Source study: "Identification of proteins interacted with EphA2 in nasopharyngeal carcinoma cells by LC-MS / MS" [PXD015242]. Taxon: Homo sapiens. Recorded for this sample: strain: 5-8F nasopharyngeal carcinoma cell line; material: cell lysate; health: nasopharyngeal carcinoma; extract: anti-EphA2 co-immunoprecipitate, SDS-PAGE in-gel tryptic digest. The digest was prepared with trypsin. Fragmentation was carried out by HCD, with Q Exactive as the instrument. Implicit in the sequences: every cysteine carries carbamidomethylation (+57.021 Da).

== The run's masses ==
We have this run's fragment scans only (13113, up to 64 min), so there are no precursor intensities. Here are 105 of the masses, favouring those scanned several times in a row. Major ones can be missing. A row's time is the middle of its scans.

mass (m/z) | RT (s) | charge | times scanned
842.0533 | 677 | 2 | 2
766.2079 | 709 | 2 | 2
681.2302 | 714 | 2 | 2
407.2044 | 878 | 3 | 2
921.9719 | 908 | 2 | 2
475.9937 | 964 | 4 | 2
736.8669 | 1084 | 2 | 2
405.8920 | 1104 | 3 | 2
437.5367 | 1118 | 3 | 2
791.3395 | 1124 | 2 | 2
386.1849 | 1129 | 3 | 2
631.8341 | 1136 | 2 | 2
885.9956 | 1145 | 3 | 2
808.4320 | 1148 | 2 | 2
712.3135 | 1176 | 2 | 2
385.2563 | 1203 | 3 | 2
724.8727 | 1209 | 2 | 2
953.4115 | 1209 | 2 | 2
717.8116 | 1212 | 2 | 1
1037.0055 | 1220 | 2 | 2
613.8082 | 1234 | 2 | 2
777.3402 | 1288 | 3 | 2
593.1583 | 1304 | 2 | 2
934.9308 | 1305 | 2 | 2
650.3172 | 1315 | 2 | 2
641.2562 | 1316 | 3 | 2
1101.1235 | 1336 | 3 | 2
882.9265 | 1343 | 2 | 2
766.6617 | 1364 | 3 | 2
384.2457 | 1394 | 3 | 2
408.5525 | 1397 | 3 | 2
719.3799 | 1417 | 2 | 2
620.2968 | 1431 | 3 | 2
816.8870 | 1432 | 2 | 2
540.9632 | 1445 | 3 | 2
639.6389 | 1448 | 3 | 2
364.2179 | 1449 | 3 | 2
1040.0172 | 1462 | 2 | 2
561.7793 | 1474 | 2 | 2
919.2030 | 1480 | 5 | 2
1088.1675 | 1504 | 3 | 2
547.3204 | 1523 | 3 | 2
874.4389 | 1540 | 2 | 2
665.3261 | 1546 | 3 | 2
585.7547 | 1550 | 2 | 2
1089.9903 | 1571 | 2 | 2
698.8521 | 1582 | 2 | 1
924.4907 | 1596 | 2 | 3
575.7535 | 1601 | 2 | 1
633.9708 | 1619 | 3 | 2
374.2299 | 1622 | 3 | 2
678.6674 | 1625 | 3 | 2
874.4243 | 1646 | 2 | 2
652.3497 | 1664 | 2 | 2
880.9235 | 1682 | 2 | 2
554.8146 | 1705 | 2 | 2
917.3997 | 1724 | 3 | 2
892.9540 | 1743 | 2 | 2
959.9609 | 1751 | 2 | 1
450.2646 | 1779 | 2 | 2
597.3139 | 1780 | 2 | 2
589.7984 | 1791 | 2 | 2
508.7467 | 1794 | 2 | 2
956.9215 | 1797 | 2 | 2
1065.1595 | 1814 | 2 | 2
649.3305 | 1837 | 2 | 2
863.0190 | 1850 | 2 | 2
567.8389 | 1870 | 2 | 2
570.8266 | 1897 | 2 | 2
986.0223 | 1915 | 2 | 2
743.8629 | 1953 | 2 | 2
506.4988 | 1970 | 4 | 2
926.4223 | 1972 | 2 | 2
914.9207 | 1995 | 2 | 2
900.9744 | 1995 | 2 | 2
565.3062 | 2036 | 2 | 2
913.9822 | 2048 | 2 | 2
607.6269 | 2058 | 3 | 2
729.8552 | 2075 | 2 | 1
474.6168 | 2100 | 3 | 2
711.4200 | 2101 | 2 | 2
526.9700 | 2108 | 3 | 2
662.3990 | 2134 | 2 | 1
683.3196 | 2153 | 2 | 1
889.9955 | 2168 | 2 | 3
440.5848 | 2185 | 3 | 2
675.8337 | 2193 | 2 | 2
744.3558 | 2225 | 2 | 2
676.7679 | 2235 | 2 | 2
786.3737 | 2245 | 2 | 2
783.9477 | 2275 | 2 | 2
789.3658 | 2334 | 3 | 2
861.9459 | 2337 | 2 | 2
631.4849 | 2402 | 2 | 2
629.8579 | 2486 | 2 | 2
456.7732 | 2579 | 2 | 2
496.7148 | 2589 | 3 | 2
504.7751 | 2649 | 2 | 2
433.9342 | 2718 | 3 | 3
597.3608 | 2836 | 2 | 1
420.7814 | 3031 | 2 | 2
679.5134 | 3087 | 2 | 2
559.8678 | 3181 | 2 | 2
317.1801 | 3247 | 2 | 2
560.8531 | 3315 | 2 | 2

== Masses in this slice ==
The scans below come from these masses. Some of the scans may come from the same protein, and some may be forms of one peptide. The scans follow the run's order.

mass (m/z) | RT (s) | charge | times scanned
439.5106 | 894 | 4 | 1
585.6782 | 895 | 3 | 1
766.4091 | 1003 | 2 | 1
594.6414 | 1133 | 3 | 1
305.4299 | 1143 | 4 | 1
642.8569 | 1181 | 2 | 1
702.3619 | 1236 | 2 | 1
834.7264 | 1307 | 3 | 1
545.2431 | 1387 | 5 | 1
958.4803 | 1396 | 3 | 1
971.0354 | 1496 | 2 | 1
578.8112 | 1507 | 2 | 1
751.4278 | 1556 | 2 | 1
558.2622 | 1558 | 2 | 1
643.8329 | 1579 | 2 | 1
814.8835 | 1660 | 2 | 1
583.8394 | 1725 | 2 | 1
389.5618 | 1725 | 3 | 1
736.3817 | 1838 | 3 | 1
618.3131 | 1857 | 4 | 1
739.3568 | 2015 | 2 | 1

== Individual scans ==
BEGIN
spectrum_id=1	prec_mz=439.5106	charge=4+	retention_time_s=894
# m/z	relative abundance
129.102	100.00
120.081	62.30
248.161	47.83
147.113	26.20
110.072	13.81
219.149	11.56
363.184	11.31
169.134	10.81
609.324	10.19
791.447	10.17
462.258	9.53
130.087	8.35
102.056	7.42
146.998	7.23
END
Labelled peaks:
- 102.056: imm(E)
- 110.072: imm(H)
- 120.081: imm(F)
- 129.102: b2(2+)
- 130.087: y1-NH3
- 147.113: y1
- 248.161: y2
- 363.184: y3
- 462.258: y4
- 609.324: y5
Call: KKPVSKHELVFVDTK [fairly confident, 90%]

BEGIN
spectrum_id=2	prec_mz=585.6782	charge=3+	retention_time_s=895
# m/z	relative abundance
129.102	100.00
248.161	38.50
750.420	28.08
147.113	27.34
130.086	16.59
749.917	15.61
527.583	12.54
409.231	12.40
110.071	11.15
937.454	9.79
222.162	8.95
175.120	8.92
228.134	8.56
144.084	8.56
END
The same neutral mass as scan 1, at another charge and at about the same time. The peaks in common include that scan's b2(2+), y1 and y2.
Labelled peaks:
- 110.071: imm(H)
- 129.102: b2(2+)
- 130.086: y1-NH3
- 147.113: y1
- 248.161: y2
- 749.917: y13(2+)
- 750.420: y13(2+) iso1
Call: KKPVSKHELVFVDTK [tentative, 60%]

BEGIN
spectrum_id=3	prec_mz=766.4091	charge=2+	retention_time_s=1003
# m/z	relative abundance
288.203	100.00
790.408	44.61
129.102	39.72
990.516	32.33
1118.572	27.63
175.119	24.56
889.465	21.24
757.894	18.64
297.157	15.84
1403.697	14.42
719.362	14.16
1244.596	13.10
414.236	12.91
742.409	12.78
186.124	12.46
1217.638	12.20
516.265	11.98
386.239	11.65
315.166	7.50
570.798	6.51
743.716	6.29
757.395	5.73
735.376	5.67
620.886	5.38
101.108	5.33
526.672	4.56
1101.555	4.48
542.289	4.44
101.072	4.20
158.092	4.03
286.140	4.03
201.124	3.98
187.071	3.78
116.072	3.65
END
Labelled peaks:
- 101.072: imm(Q)
- 101.108: a1
- 158.092: y1-NH3
- 175.119: y1
- 186.124: b2
- 187.071: internal GE
- 201.124: internal TV
- 286.140: internal GEV
- 288.203: y2
- 297.157: b3-H2O
- 315.166: b3
- 386.239: a4
- 414.236: b4
- 542.289: b5
- 719.362: y6
- 742.409: b7
- 757.395: precursor-H2O(2+)
- 757.894: precursor-NH3(2+)
- 790.408: y7
- 889.465: y8
- 990.516: y9
- 1101.555: y10-NH3
- 1118.572: y10
- 1217.638: y11
- 1244.596: b12
- 1403.697: y13
Call: KGEVQTVASTQDLR [confident, 99%]

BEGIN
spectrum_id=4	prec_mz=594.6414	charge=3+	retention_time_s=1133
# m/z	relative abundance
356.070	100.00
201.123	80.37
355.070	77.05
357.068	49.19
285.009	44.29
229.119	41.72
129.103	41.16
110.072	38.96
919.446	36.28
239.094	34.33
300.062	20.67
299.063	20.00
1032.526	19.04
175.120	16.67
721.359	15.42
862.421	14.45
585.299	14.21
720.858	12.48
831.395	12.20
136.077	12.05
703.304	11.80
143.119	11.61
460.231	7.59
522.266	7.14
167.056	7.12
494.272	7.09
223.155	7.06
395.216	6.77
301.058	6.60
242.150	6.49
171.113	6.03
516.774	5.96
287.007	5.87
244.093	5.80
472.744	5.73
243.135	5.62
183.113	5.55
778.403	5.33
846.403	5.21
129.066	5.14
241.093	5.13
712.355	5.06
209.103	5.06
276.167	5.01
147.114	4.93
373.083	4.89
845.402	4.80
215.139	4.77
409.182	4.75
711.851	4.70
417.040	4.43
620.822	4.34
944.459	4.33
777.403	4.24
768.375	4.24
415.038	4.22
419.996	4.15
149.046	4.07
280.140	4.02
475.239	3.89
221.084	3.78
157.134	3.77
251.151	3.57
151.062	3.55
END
Labelled peaks:
- 110.072: imm(H)
- 175.120: y1
- 201.123: a2
- 229.119: b2
- 276.167: y2
- 280.140: internal AAH
- 395.216: y3-H2O
- 409.182: internal EAAH
- 460.231: y9(2+)
- 516.774: y10(2+)
- 585.299: y11(2+)
- 620.822: y12(2+)
- 711.851: y14-H2O(2+)
- 712.355: y14-NH3(2+)
- 720.858: y14(2+)
- 721.359: y14(2+) iso1
- 777.403: y15(2+)
- 845.402: y8-NH3
- 846.403: y8-NH3 iso1
- 862.421: y8
- 919.446: y9
- 1032.526: y10
Call: DLIEAAHLGPGGTHHTR [confident, 99%]

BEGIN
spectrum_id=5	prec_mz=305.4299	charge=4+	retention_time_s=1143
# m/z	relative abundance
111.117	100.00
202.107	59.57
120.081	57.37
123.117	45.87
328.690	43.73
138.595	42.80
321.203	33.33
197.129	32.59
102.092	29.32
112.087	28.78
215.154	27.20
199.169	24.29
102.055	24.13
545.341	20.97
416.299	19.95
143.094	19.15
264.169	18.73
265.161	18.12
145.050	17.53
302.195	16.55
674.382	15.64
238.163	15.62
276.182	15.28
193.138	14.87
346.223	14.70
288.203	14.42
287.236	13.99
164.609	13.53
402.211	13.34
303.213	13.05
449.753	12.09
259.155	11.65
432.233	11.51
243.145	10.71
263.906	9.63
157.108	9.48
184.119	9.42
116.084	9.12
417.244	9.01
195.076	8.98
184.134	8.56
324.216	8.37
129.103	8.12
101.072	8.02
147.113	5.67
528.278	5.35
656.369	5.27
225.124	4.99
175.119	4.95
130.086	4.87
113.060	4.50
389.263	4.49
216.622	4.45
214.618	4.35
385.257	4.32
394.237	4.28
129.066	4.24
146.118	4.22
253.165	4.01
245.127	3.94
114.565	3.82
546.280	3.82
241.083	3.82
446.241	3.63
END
Labelled peaks:
- 101.072: imm(Q)
- 102.055: imm(E)
- 112.087: imm(R-NH3)
- 120.081: imm(F)
- 129.103: y1-H2O
- 130.086: y1-NH3
- 147.113: y1
- 216.622: b3(2+)
- 264.169: y4-H2O(2+)
- 276.182: a2
- 303.213: y2
- 328.690: y5-H2O(2+)
- 394.237: y6(2+)
- 416.299: y3
- 432.233: b3
- 449.753: y7-NH3(2+)
- 528.278: internal EELR
- 545.341: y4
- 656.369: y5-H2O
- 674.382: y5
Call: RFQLEELRK [confident, 99%]

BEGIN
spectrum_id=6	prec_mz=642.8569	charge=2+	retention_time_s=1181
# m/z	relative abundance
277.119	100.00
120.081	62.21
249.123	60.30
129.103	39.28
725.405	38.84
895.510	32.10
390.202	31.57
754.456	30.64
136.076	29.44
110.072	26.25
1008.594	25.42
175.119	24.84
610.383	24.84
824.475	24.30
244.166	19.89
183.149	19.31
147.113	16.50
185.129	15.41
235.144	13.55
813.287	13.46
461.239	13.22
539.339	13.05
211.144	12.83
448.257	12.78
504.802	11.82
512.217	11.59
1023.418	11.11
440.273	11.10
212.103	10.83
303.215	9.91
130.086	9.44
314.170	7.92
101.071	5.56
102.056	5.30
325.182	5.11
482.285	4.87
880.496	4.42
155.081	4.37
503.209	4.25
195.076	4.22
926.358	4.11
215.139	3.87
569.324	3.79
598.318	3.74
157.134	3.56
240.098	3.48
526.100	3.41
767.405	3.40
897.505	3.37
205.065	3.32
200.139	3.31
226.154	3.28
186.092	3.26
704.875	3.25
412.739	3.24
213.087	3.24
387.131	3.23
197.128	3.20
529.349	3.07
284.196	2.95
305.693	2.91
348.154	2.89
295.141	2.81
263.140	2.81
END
Labelled peaks:
- 102.056: imm(E)
- 110.072: imm(H)
- 120.081: imm(F)
- 129.103: y1-H2O
- 130.086: y1-NH3
- 147.113: y1
- 157.134: internal LA-CO
- 185.129: internal LA
- 249.123: a2
- 277.119: b2
- 284.196: internal LAV
- 303.215: y2
- 305.693: y5(2+)
- 314.170: internal ELA
- 390.202: b3
- 412.739: y7(2+)
- 440.273: y3
- 448.257: y8(2+)
- 461.239: b4
- 504.802: y9(2+)
- 539.339: y4
- 569.324: y10(2+)
- 610.383: y5
- 725.405: y6
- 824.475: y7
- 895.510: y8
- 1008.594: y9
Call: FELAVDAVHRK [confident, 99%]

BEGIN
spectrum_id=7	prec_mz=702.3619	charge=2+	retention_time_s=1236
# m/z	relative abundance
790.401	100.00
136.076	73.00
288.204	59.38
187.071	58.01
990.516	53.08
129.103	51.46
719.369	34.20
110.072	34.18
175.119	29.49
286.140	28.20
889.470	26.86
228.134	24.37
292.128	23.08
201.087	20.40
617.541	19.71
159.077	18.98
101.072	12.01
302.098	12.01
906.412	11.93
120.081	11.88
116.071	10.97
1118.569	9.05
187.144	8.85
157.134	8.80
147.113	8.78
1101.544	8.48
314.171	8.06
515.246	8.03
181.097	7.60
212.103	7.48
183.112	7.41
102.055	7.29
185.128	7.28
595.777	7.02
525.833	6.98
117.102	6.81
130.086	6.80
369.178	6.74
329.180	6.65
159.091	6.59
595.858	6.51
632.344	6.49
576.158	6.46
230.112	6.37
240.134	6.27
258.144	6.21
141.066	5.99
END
Relative to scan 3, the neutral mass is about 128.09 Da lighter. Shared peaks include that scan's y1, y2, y6, y7, y8, y9 and y10. Moved by the same mass: scan 3's b3 to 187.071 (b2 here), b4 to 286.140 (b3 here).
Labelled peaks:
- 101.072: imm(Q)
- 102.055: imm(E)
- 159.077: a2
- 175.119: y1
- 187.071: b2
- 212.103: internal QT-H2O
- 228.134: internal VQ
- 230.112: internal QT
- 258.144: a3
- 286.140: b3
- 288.204: y2
- 329.180: internal VQT
- 515.246: b5
- 632.344: y5
- 719.369: y6
- 790.401: y7
- 889.470: y8
- 990.516: y9
- 1101.544: y10-NH3
- 1118.569: y10
Call: GEVQTVASTQDLR [confident, 99%]

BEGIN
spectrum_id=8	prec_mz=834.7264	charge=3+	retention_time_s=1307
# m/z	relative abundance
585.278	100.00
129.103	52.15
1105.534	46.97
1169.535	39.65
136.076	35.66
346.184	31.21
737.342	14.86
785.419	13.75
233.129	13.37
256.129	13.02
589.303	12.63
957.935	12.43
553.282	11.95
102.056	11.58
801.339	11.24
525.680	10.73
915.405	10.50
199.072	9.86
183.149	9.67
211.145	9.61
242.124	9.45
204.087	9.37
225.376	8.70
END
Labelled peaks:
- 102.056: imm(E)
- 136.076: imm(Y)
- 183.149: a2
- 211.145: b2
- 242.124: y5(2+)
- 256.129: internal SAP
- 346.184: y4
- 553.282: y12-CH4SO(2+)
- 585.278: y12(2+)
- 589.303: b5
- 737.342: y8-CH4SO
- 785.419: b7
- 801.339: y8
- 1169.535: y12
Call: IPYQSPVSSSESAPGTIM[Oxidation]NGHGGGR [fairly confident, 90%]

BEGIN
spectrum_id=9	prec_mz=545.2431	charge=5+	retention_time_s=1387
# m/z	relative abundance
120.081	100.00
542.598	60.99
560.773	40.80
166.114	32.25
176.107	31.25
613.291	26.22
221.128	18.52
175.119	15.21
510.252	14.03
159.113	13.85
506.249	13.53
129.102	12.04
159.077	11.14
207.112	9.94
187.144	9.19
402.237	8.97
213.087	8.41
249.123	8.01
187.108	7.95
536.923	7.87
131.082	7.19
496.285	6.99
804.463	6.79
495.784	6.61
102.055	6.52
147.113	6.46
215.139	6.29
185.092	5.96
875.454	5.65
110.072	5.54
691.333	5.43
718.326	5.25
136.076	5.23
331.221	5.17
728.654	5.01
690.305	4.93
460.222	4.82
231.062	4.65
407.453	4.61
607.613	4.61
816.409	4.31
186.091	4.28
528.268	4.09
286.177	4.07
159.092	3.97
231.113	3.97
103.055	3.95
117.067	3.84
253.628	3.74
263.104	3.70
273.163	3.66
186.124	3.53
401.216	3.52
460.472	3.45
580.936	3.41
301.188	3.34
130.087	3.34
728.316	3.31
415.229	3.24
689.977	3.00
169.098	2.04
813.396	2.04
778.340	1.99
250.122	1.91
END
Labelled peaks:
- 102.055: imm(E)
- 110.072: imm(H)
- 120.081: imm(F)
- 131.082: internal TG-CO
- 136.076: imm(Y)
- 159.077: internal TG
- 166.114: y2(2+)
- 175.119: y1
- 185.092: internal DP-CO
- 213.087: internal DP
- 221.128: a2
- 231.062: internal DD
- 231.113: b2-H2O
- 249.123: b2
- 263.104: internal FD
- 273.163: y4(2+)
- 331.221: y2
- 506.249: internal DPHR
- 510.252: y12(3+)
- 542.598: y13(3+)
- 560.773: y9(2+)
- 580.936: y14(3+)
- 613.291: y15(3+)
- 689.977: y17(3+)
- 690.305: y17(3+) iso1
- 718.326: internal PDPHRD
- 728.316: y18(3+)
- 728.654: y18(3+) iso1
- 813.396: y13(2+)
Call: FTGSFDDDPDPHRDPYGEEVDRR [confident, 99%]

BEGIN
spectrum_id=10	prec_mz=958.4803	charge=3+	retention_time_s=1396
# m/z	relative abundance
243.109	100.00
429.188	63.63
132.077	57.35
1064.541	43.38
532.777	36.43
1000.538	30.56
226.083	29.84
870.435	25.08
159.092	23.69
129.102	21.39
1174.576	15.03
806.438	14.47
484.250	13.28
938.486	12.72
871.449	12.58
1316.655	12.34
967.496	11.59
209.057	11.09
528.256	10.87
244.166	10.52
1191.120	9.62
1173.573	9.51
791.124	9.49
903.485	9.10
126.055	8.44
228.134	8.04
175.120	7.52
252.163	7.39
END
Labelled peaks:
- 129.102: y1-H2O
- 159.092: imm(W)
- 226.083: b2-NH3
- 228.134: internal NL
- 243.109: b2
- 244.166: y2
- 429.188: b3
- 484.250: y9(2+)
- 528.256: b4
- 532.777: y10(2+)
- 806.438: y8-CH4SO
- 870.435: y8
- 938.486: y17(2+)
- 967.496: y9
- 1064.541: y10
- 1173.573: y21(2+)
Call: NQWVNLNEPEEEKKAPPPPPTSM[Oxidation]PK [fairly confident, 90%]

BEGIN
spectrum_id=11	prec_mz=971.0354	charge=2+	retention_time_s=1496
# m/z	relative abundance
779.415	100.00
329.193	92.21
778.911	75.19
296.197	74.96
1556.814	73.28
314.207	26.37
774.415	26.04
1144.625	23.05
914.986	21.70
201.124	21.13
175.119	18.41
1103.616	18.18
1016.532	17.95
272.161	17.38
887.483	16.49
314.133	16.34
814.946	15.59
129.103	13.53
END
Labelled peaks:
- 175.119: y1
- 201.124: b2
- 272.161: internal SLA
- 296.197: b3-H2O
- 314.133: internal PTD
- 314.207: b3
- 329.193: y3
- 774.415: y7
- 778.911: y14(2+)
- 779.415: b8-H2O
- 887.483: y8
- 1016.532: y9
- 1144.625: y10
- 1556.814: y14
Call: ISLAPTDVKELSTKEPGR [confident, 99%]

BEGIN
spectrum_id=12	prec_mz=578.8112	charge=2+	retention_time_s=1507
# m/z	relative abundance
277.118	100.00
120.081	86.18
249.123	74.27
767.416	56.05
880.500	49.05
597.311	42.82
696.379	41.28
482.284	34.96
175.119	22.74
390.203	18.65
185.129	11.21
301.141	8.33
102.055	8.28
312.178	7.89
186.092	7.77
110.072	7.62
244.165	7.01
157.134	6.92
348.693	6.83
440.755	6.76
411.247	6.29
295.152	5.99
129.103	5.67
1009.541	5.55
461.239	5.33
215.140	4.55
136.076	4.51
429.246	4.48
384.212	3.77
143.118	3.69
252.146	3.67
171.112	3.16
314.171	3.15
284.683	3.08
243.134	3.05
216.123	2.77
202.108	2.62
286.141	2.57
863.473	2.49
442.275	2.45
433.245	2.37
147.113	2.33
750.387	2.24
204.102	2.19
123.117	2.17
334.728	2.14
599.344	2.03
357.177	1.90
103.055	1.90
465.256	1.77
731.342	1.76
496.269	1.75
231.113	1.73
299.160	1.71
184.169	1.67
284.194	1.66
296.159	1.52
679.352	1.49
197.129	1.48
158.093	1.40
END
Relative to scan 6, the neutral mass is about 128.09 Da lighter. The peaks in common include that scan's b2, b3 and b4. Moved by the same mass: that scan's y2 to 175.119 (y1 here), y3 to 312.178 (y2 here), y4 to 411.247 (y3 here), y5 to 482.284 (y4 here), y6 to 597.311 (y5 here).
Labelled peaks:
- 102.055: imm(E)
- 110.072: imm(H)
- 120.081: imm(F)
- 143.118: internal AV-CO
- 157.134: internal LA-CO
- 158.093: y1-NH3
- 171.112: internal AV
- 175.119: y1
- 185.129: internal LA
- 215.140: internal EL-CO
- 243.134: internal EL
- 249.123: a2
- 277.118: b2
- 284.194: internal LAV
- 286.141: internal AVD
- 295.152: y2-NH3
- 296.159: internal ELA-H2O
- 299.160: y5(2+)
- 312.178: y2
- 314.171: internal ELA
- 348.693: y6(2+)
- 357.177: internal AVDA
- 384.212: y7(2+)
- 390.203: b3
- 411.247: y3
- 433.245: a4
- 440.755: y8(2+)
- 461.239: b4
- 465.256: y4-NH3
- 482.284: y4
- 496.269: y9-H2O(2+)
- 597.311: y5
- 679.352: y6-NH3
- 696.379: y6
- 750.387: y7-NH3
- 767.416: y7
- 863.473: y8-NH3
- 880.500: y8
- 1009.541: y9
Call: FELAVDAVHR [confident, 99%]

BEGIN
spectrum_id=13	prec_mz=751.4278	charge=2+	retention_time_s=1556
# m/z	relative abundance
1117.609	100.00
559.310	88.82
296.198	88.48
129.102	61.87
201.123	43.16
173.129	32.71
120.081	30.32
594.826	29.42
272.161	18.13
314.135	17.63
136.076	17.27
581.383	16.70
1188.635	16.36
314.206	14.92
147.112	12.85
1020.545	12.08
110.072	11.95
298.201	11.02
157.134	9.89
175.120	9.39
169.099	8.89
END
Against scan 11, the neutral mass is about 439.22 Da lighter. Shared peaks include that scan's b2 and b3. Moved by the same mass, divided by the ion's charge: scan 11's y14 to 1117.609 (y10 here), y14(2+) to 559.310 (y10(2+) here).
Labelled peaks:
- 129.102: y1-H2O
- 147.112: y1
- 173.129: a2
- 201.123: b2
- 272.161: internal SLA
- 296.198: b3-H2O
- 314.135: internal PTD
- 314.206: b3
- 559.310: y10(2+)
- 594.826: y11(2+)
- 1020.545: y9
- 1117.609: y10
- 1188.635: y11
Call: ISLAPTDVKELSTK [fairly confident, 90%]

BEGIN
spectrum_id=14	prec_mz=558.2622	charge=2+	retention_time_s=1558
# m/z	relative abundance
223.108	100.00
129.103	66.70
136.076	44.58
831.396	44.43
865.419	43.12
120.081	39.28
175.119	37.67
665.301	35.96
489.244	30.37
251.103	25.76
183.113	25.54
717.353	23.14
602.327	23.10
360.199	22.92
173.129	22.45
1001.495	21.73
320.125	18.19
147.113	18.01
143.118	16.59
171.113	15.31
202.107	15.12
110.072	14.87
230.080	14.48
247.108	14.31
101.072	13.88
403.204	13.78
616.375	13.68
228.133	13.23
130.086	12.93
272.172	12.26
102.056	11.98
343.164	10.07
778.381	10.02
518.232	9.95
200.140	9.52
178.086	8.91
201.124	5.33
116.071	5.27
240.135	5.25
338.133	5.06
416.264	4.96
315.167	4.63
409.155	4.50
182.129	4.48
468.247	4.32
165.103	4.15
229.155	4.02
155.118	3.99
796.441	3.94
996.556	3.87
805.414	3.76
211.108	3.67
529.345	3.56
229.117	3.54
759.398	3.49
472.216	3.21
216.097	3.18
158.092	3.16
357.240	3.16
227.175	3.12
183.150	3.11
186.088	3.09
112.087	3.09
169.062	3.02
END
Labelled peaks:
- 112.087: imm(R-NH3)
- 120.081: imm(F)
- 136.076: imm(Y)
- 158.092: y1-NH3
- 175.119: y1
- 223.108: a2
- 251.103: b2
- 320.125: b3-H2O
- 338.133: b3
- 403.204: y3
- 518.232: y4
- 665.301: y5
- 778.381: y6
- 865.419: y7
Call: SYSIFDNNR [confident, 99%]

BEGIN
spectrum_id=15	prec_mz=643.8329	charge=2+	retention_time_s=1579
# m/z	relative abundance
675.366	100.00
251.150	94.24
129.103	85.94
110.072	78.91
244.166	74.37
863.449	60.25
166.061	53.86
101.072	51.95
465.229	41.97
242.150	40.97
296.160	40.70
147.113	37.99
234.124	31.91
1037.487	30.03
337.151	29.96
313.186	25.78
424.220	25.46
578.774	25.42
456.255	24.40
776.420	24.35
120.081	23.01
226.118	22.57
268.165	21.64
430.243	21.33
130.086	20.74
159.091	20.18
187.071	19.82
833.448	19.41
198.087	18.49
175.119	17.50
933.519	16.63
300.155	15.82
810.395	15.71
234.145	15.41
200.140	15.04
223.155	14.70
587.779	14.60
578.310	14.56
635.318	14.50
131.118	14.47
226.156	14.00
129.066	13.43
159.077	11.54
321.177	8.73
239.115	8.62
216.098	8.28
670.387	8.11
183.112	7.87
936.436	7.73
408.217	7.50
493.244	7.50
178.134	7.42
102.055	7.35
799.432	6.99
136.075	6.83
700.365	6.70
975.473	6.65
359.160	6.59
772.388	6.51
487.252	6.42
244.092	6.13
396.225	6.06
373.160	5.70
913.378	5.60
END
Labelled peaks:
- 101.072: imm(Q)
- 129.103: y1-H2O
- 130.086: y1-NH3
- 147.113: y1
- 234.145: y2
- 268.165: a3
- 296.160: b3
- 313.186: internal ALQ
- 321.177: y3
- 396.225: a4
- 424.220: b4
- 465.229: y5
- 487.252: y10-H2O(2+)
- 493.244: b5-H2O
- 578.310: y6
- 635.318: precursor-NH3(2+)
- 675.366: y7
- 776.420: y8
- 863.449: y9
Call: [Gln->pyro-Glu]-QALQSTPLGSSSK [confident, 99%]

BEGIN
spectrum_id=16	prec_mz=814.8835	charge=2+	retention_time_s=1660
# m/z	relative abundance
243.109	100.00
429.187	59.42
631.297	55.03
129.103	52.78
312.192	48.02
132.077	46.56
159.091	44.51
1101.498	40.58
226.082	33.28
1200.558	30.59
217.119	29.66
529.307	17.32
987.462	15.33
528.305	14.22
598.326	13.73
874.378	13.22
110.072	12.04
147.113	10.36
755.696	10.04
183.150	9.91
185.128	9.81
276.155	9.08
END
Labelled peaks:
- 129.103: y1-H2O
- 147.113: y1
- 159.091: imm(W)
- 226.082: b2-NH3
- 243.109: b2
- 276.155: y2
- 429.187: b3
- 631.297: y5
- 874.378: y7
- 987.462: y8
- 1101.498: y9
- 1200.558: y10
Call: NQWVNLNEPEEEK [confident, 99%]

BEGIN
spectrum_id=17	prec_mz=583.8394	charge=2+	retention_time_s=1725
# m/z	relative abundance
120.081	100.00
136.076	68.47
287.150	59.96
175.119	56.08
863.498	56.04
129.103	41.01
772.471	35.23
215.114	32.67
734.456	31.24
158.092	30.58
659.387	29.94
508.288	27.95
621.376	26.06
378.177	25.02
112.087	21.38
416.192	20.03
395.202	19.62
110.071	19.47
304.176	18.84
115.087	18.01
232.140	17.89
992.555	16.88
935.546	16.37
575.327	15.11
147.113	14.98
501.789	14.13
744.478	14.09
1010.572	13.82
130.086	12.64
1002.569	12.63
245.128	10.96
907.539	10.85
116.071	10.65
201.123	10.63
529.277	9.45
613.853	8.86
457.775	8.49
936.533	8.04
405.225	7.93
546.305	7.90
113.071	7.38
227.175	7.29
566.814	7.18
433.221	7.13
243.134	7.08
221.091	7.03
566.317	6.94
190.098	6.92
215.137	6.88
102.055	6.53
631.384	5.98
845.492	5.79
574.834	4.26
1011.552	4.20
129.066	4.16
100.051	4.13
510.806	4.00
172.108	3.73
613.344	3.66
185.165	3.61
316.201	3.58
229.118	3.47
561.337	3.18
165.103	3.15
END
Labelled peaks:
- 102.055: imm(E)
- 112.087: imm(R-NH3)
- 120.081: imm(F)
- 136.076: imm(Y)
- 158.092: y1-NH3
- 175.119: y1
- 215.114: y2-NH3
- 215.137: internal EL-CO
- 221.091: internal YG
- 227.175: internal LL
- 232.140: y2
- 243.134: internal EL
- 287.150: b2-NH3
- 304.176: b2
- 378.177: y3-NH3
- 395.202: y3
- 405.225: a3
- 416.192: b3-NH3
- 433.221: b3
- 501.789: y8-NH3(2+)
- 508.288: y4
- 529.277: b4-NH3
- 546.305: b4
- 574.834: precursor-H2O(2+)
- 575.327: precursor-NH3(2+)
- 621.376: y5
- 659.387: b5
- 734.456: y6
- 744.478: a6
- 772.471: b6
- 845.492: y7-H2O
- 863.498: y7
- 992.555: b8
- 1002.569: y8-NH3
Call: FRELLLYGR [confident, 99%]

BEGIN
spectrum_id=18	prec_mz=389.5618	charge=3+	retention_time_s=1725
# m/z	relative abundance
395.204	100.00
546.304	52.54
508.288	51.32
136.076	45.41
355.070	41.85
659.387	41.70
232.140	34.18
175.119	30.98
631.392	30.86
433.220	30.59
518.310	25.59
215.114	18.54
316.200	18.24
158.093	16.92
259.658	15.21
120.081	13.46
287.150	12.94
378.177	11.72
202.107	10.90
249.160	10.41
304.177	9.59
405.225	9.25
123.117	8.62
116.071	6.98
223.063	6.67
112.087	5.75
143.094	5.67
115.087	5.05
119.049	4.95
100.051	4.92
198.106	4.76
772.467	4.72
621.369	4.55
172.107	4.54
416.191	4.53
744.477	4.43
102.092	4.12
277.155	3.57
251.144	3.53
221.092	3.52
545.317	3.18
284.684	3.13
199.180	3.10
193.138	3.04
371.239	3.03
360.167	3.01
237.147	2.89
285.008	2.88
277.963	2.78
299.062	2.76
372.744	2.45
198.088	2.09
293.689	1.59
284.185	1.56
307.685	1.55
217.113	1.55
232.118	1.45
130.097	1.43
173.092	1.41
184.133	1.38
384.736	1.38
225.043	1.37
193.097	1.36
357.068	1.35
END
The same neutral mass as scan 17, at another charge and at about the same time. Recurring here: that scan's b4, b5, b6, y1, y2, y3, y4 and y5.
Labelled peaks:
- 112.087: imm(R-NH3)
- 120.081: imm(F)
- 136.076: imm(Y)
- 158.093: y1-NH3
- 175.119: y1
- 193.097: internal YG-CO
- 198.106: y3(2+)
- 215.114: y2-NH3
- 217.113: b3(2+)
- 221.092: internal YG
- 232.140: y2
- 249.160: internal LY-CO
- 277.155: internal LY
- 287.150: b2-NH3
- 304.177: b2
- 378.177: y3-NH3
- 395.204: y3
- 405.225: a3
- 416.191: b3-NH3
- 433.220: b3
- 508.288: y4
- 518.310: a4
- 546.304: b4
- 621.369: y5
- 631.392: a5
- 659.387: b5
- 744.477: a6
- 772.467: b6
Call: FRELLLYGR [confident, 99%]

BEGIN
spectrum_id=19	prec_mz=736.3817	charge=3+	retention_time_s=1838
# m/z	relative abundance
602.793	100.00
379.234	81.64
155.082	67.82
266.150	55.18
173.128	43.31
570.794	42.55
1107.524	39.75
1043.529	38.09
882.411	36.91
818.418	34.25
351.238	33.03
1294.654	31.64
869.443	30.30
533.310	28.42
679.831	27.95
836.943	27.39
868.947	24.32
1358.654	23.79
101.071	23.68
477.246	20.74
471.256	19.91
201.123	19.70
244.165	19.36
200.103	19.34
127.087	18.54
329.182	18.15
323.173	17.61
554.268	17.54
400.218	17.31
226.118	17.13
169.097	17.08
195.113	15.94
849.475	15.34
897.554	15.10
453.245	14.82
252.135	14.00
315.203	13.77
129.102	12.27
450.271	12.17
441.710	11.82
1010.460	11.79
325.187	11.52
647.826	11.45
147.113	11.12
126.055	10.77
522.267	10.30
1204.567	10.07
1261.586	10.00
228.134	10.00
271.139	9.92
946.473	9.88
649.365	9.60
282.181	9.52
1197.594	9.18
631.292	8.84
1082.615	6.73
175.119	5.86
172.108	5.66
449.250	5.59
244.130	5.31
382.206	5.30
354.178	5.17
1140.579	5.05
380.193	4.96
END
Labelled peaks:
- 101.071: imm(Q)
- 173.128: a2
- 175.119: y1
- 201.123: b2
- 226.118: internal PGA
- 252.135: internal PGP
- 266.150: internal APP
- 271.139: internal QAA
- 282.181: internal PAL
- 323.173: internal PPGA
- 325.187: internal GAPV
- 329.182: b3
- 379.234: internal PPAL
- 382.206: b4-H2O
- 400.218: b4
- 441.710: y7(2+)
- 453.245: b5-H2O
- 471.256: b5
- 477.246: internal PGPPGA
- 522.267: y10-CH4SO(2+)
- 533.310: internal PPALPG
- 554.268: y10(2+)
- 570.794: y11-CH4SO(2+)
- 602.793: y11(2+)
- 631.292: y12(2+)
- 647.826: y13-CH4SO(2+)
- 679.831: y13(2+)
- 818.418: y7-CH4SO
- 836.943: y17-CH4SO(2+)
- 849.475: b9
- 868.947: y17(2+)
- 869.443: y17(2+) iso1
- 882.411: y7
- 946.473: y9-CH4SO
- 1010.460: y9
- 1043.529: y10-CH4SO
- 1082.615: b12-H2O
- 1107.524: y10
- 1140.579: y11-CH4SO
- 1197.594: y12-CH4SO
- 1204.567: y11
- 1261.586: y12
- 1294.654: y13-CH4SO
- 1358.654: y13
Call: TVQAAPPALPGPPGAPVNM[Oxidation]YSR [confident, 99%]

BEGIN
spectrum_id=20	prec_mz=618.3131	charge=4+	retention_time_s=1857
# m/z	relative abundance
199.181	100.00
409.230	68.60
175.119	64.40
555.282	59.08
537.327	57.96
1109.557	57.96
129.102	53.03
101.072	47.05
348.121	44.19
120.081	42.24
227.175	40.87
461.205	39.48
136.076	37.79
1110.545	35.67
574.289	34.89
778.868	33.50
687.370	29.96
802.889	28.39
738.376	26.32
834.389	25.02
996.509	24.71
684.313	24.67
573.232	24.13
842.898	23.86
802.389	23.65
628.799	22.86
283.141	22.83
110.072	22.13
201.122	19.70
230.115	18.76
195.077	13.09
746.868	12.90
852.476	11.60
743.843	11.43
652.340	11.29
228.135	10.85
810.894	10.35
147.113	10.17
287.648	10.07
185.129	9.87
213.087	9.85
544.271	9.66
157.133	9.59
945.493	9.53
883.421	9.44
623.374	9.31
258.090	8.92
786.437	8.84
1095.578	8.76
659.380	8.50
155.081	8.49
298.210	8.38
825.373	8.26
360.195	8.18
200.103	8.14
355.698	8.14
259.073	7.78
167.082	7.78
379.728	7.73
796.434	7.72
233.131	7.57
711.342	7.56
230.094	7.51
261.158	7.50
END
Labelled peaks:
- 101.072: imm(Q)
- 110.072: imm(H)
- 157.133: internal LA-CO
- 175.119: y1
- 185.129: internal LA
- 199.181: a2
- 200.103: internal QA
- 201.122: internal SL
- 227.175: b2
- 228.135: internal VQ
- 230.094: internal PC-CO
- 230.115: internal TQ
- 258.090: internal PC
- 298.210: b3
- 348.121: internal AEM[Oxidation]
- 360.195: internal M[Oxidation]LV
- 409.230: y3
- 461.205: internal LAEM[Oxidation]
- 537.327: y4
- 555.282: y9(2+)
- 573.232: internal PCSLD
- 574.289: b5
- 623.374: b6-CH4SO
- 628.799: y10(2+)
- 652.340: y5
- 659.380: a6
- 684.313: y11-NH3(2+)
- 687.370: b6
- 746.868: y13-CH4SO(2+)
- 778.868: y13(2+)
- 786.437: b7
- 810.894: y14-CH4SO(2+)
- 834.389: y14-NH3(2+)
- 842.898: y14(2+)
- 852.476: y7
- 883.421: y15-H2O(2+)
- 1109.557: y9
Call: LLAEM[Oxidation]LVQATQM[Oxidation]PCSLDKPHR [confident, 99%]

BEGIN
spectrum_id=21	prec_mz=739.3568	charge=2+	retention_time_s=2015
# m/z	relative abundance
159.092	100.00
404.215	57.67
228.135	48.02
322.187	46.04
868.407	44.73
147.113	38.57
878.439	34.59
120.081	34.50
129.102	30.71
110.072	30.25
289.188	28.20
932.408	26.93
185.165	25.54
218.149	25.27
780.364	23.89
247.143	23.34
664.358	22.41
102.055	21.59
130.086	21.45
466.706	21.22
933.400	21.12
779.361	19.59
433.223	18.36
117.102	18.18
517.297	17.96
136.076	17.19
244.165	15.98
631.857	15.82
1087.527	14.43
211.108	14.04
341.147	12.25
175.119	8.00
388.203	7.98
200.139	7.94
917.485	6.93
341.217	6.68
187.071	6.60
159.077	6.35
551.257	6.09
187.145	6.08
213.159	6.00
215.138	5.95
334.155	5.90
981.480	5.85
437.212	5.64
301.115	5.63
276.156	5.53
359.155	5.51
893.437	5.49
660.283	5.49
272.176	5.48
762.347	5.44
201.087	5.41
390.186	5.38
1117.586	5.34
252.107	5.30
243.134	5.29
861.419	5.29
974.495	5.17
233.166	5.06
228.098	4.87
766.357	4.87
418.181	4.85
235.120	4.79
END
Labelled peaks:
- 110.072: imm(H)
- 120.081: imm(F)
- 159.092: imm(W)
- 175.119: y1
- 247.143: b2
- 322.187: y2
- 418.181: y6(2+)
- 433.223: b3
- 437.212: y3
- 466.706: y7(2+)
- 868.407: y7-CH4SO
- 932.408: y7
Call: VFWLPHNM[Oxidation]DFR [confident, 99%]

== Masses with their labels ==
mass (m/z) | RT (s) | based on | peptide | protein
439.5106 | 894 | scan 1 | KKPVSKHELVFVDTK | ZBTB11
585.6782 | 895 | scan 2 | KKPVSKHELVFVDTK (uncertain) | ZBTB11, if the peptide is right
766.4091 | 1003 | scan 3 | KGEVQTVASTQDLR | ZBTB11
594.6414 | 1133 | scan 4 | DLIEAAHLGPGGTHHTR | ZBTB11
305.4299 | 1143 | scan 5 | RFQLEELRK | ATXN2L
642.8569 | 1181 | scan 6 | FELAVDAVHRK | ATXN2L
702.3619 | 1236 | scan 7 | GEVQTVASTQDLR | ZBTB11
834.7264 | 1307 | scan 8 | IPYQSPVSSSESAPGTIM[Oxidation]NGHGGGR | UBAP2
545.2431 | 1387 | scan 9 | FTGSFDDDPDPHRDPYGEEVDRR | SEC16A
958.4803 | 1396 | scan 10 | NQWVNLNEPEEEKKAPPPPPTSM[Oxidation]PK | SEC16A
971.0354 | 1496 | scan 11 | ISLAPTDVKELSTKEPGR | ATXN2L
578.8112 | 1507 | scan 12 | FELAVDAVHR | ATXN2L
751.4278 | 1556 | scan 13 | ISLAPTDVKELSTK | ATXN2L
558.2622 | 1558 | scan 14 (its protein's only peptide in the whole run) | SYSIFDNNR | SCAPER (rests on one peptide)
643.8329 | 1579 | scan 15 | [Gln->pyro-Glu]-QALQSTPLGSSSK | SEC16A
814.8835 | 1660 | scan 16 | NQWVNLNEPEEEK | SEC16A
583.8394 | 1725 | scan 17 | FRELLLYGR | SEC16A
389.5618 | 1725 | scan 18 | FRELLLYGR | SEC16A
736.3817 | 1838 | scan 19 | TVQAAPPALPGPPGAPVNM[Oxidation]YSR | SEC16A
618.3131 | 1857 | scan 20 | LLAEM[Oxidation]LVQATQM[Oxidation]PCSLDKPHR | POLRMT
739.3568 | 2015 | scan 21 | VFWLPHNM[Oxidation]DFR | POLRMT

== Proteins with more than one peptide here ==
- Scans 1, 3, 4 and 7: 4 peptides of Zinc finger and BTB domain-containing protein 11 (ZBTB11, O95625). These scans cover residues 73-89, 172-186 and 321-334 of its 1053 residues. Scan 2 may belong here too.
- Scans 5, 6, 11, 12 and 13: 5 peptides of Ataxin-2-like protein (ATXN2L, Q8WWM7). These scans cover residues 156-166, 499-516 and 539-547 of its 1075 residues.
- Scans 9, 10, 15, 16, 17, 18 and 19: 6 peptides of Protein transport protein Sec16A (SEC16A, O15027). These scans cover residues 60-72, 1324-1346, 1621-1629 and 2138-2184 of its 2357 residues.
- Scans 20 and 21: 2 peptides of DNA-directed RNA polymerase, mitochondrial (POLRMT, O00411). These scans cover residues 578-598 and 793-803 of its 1230 residues.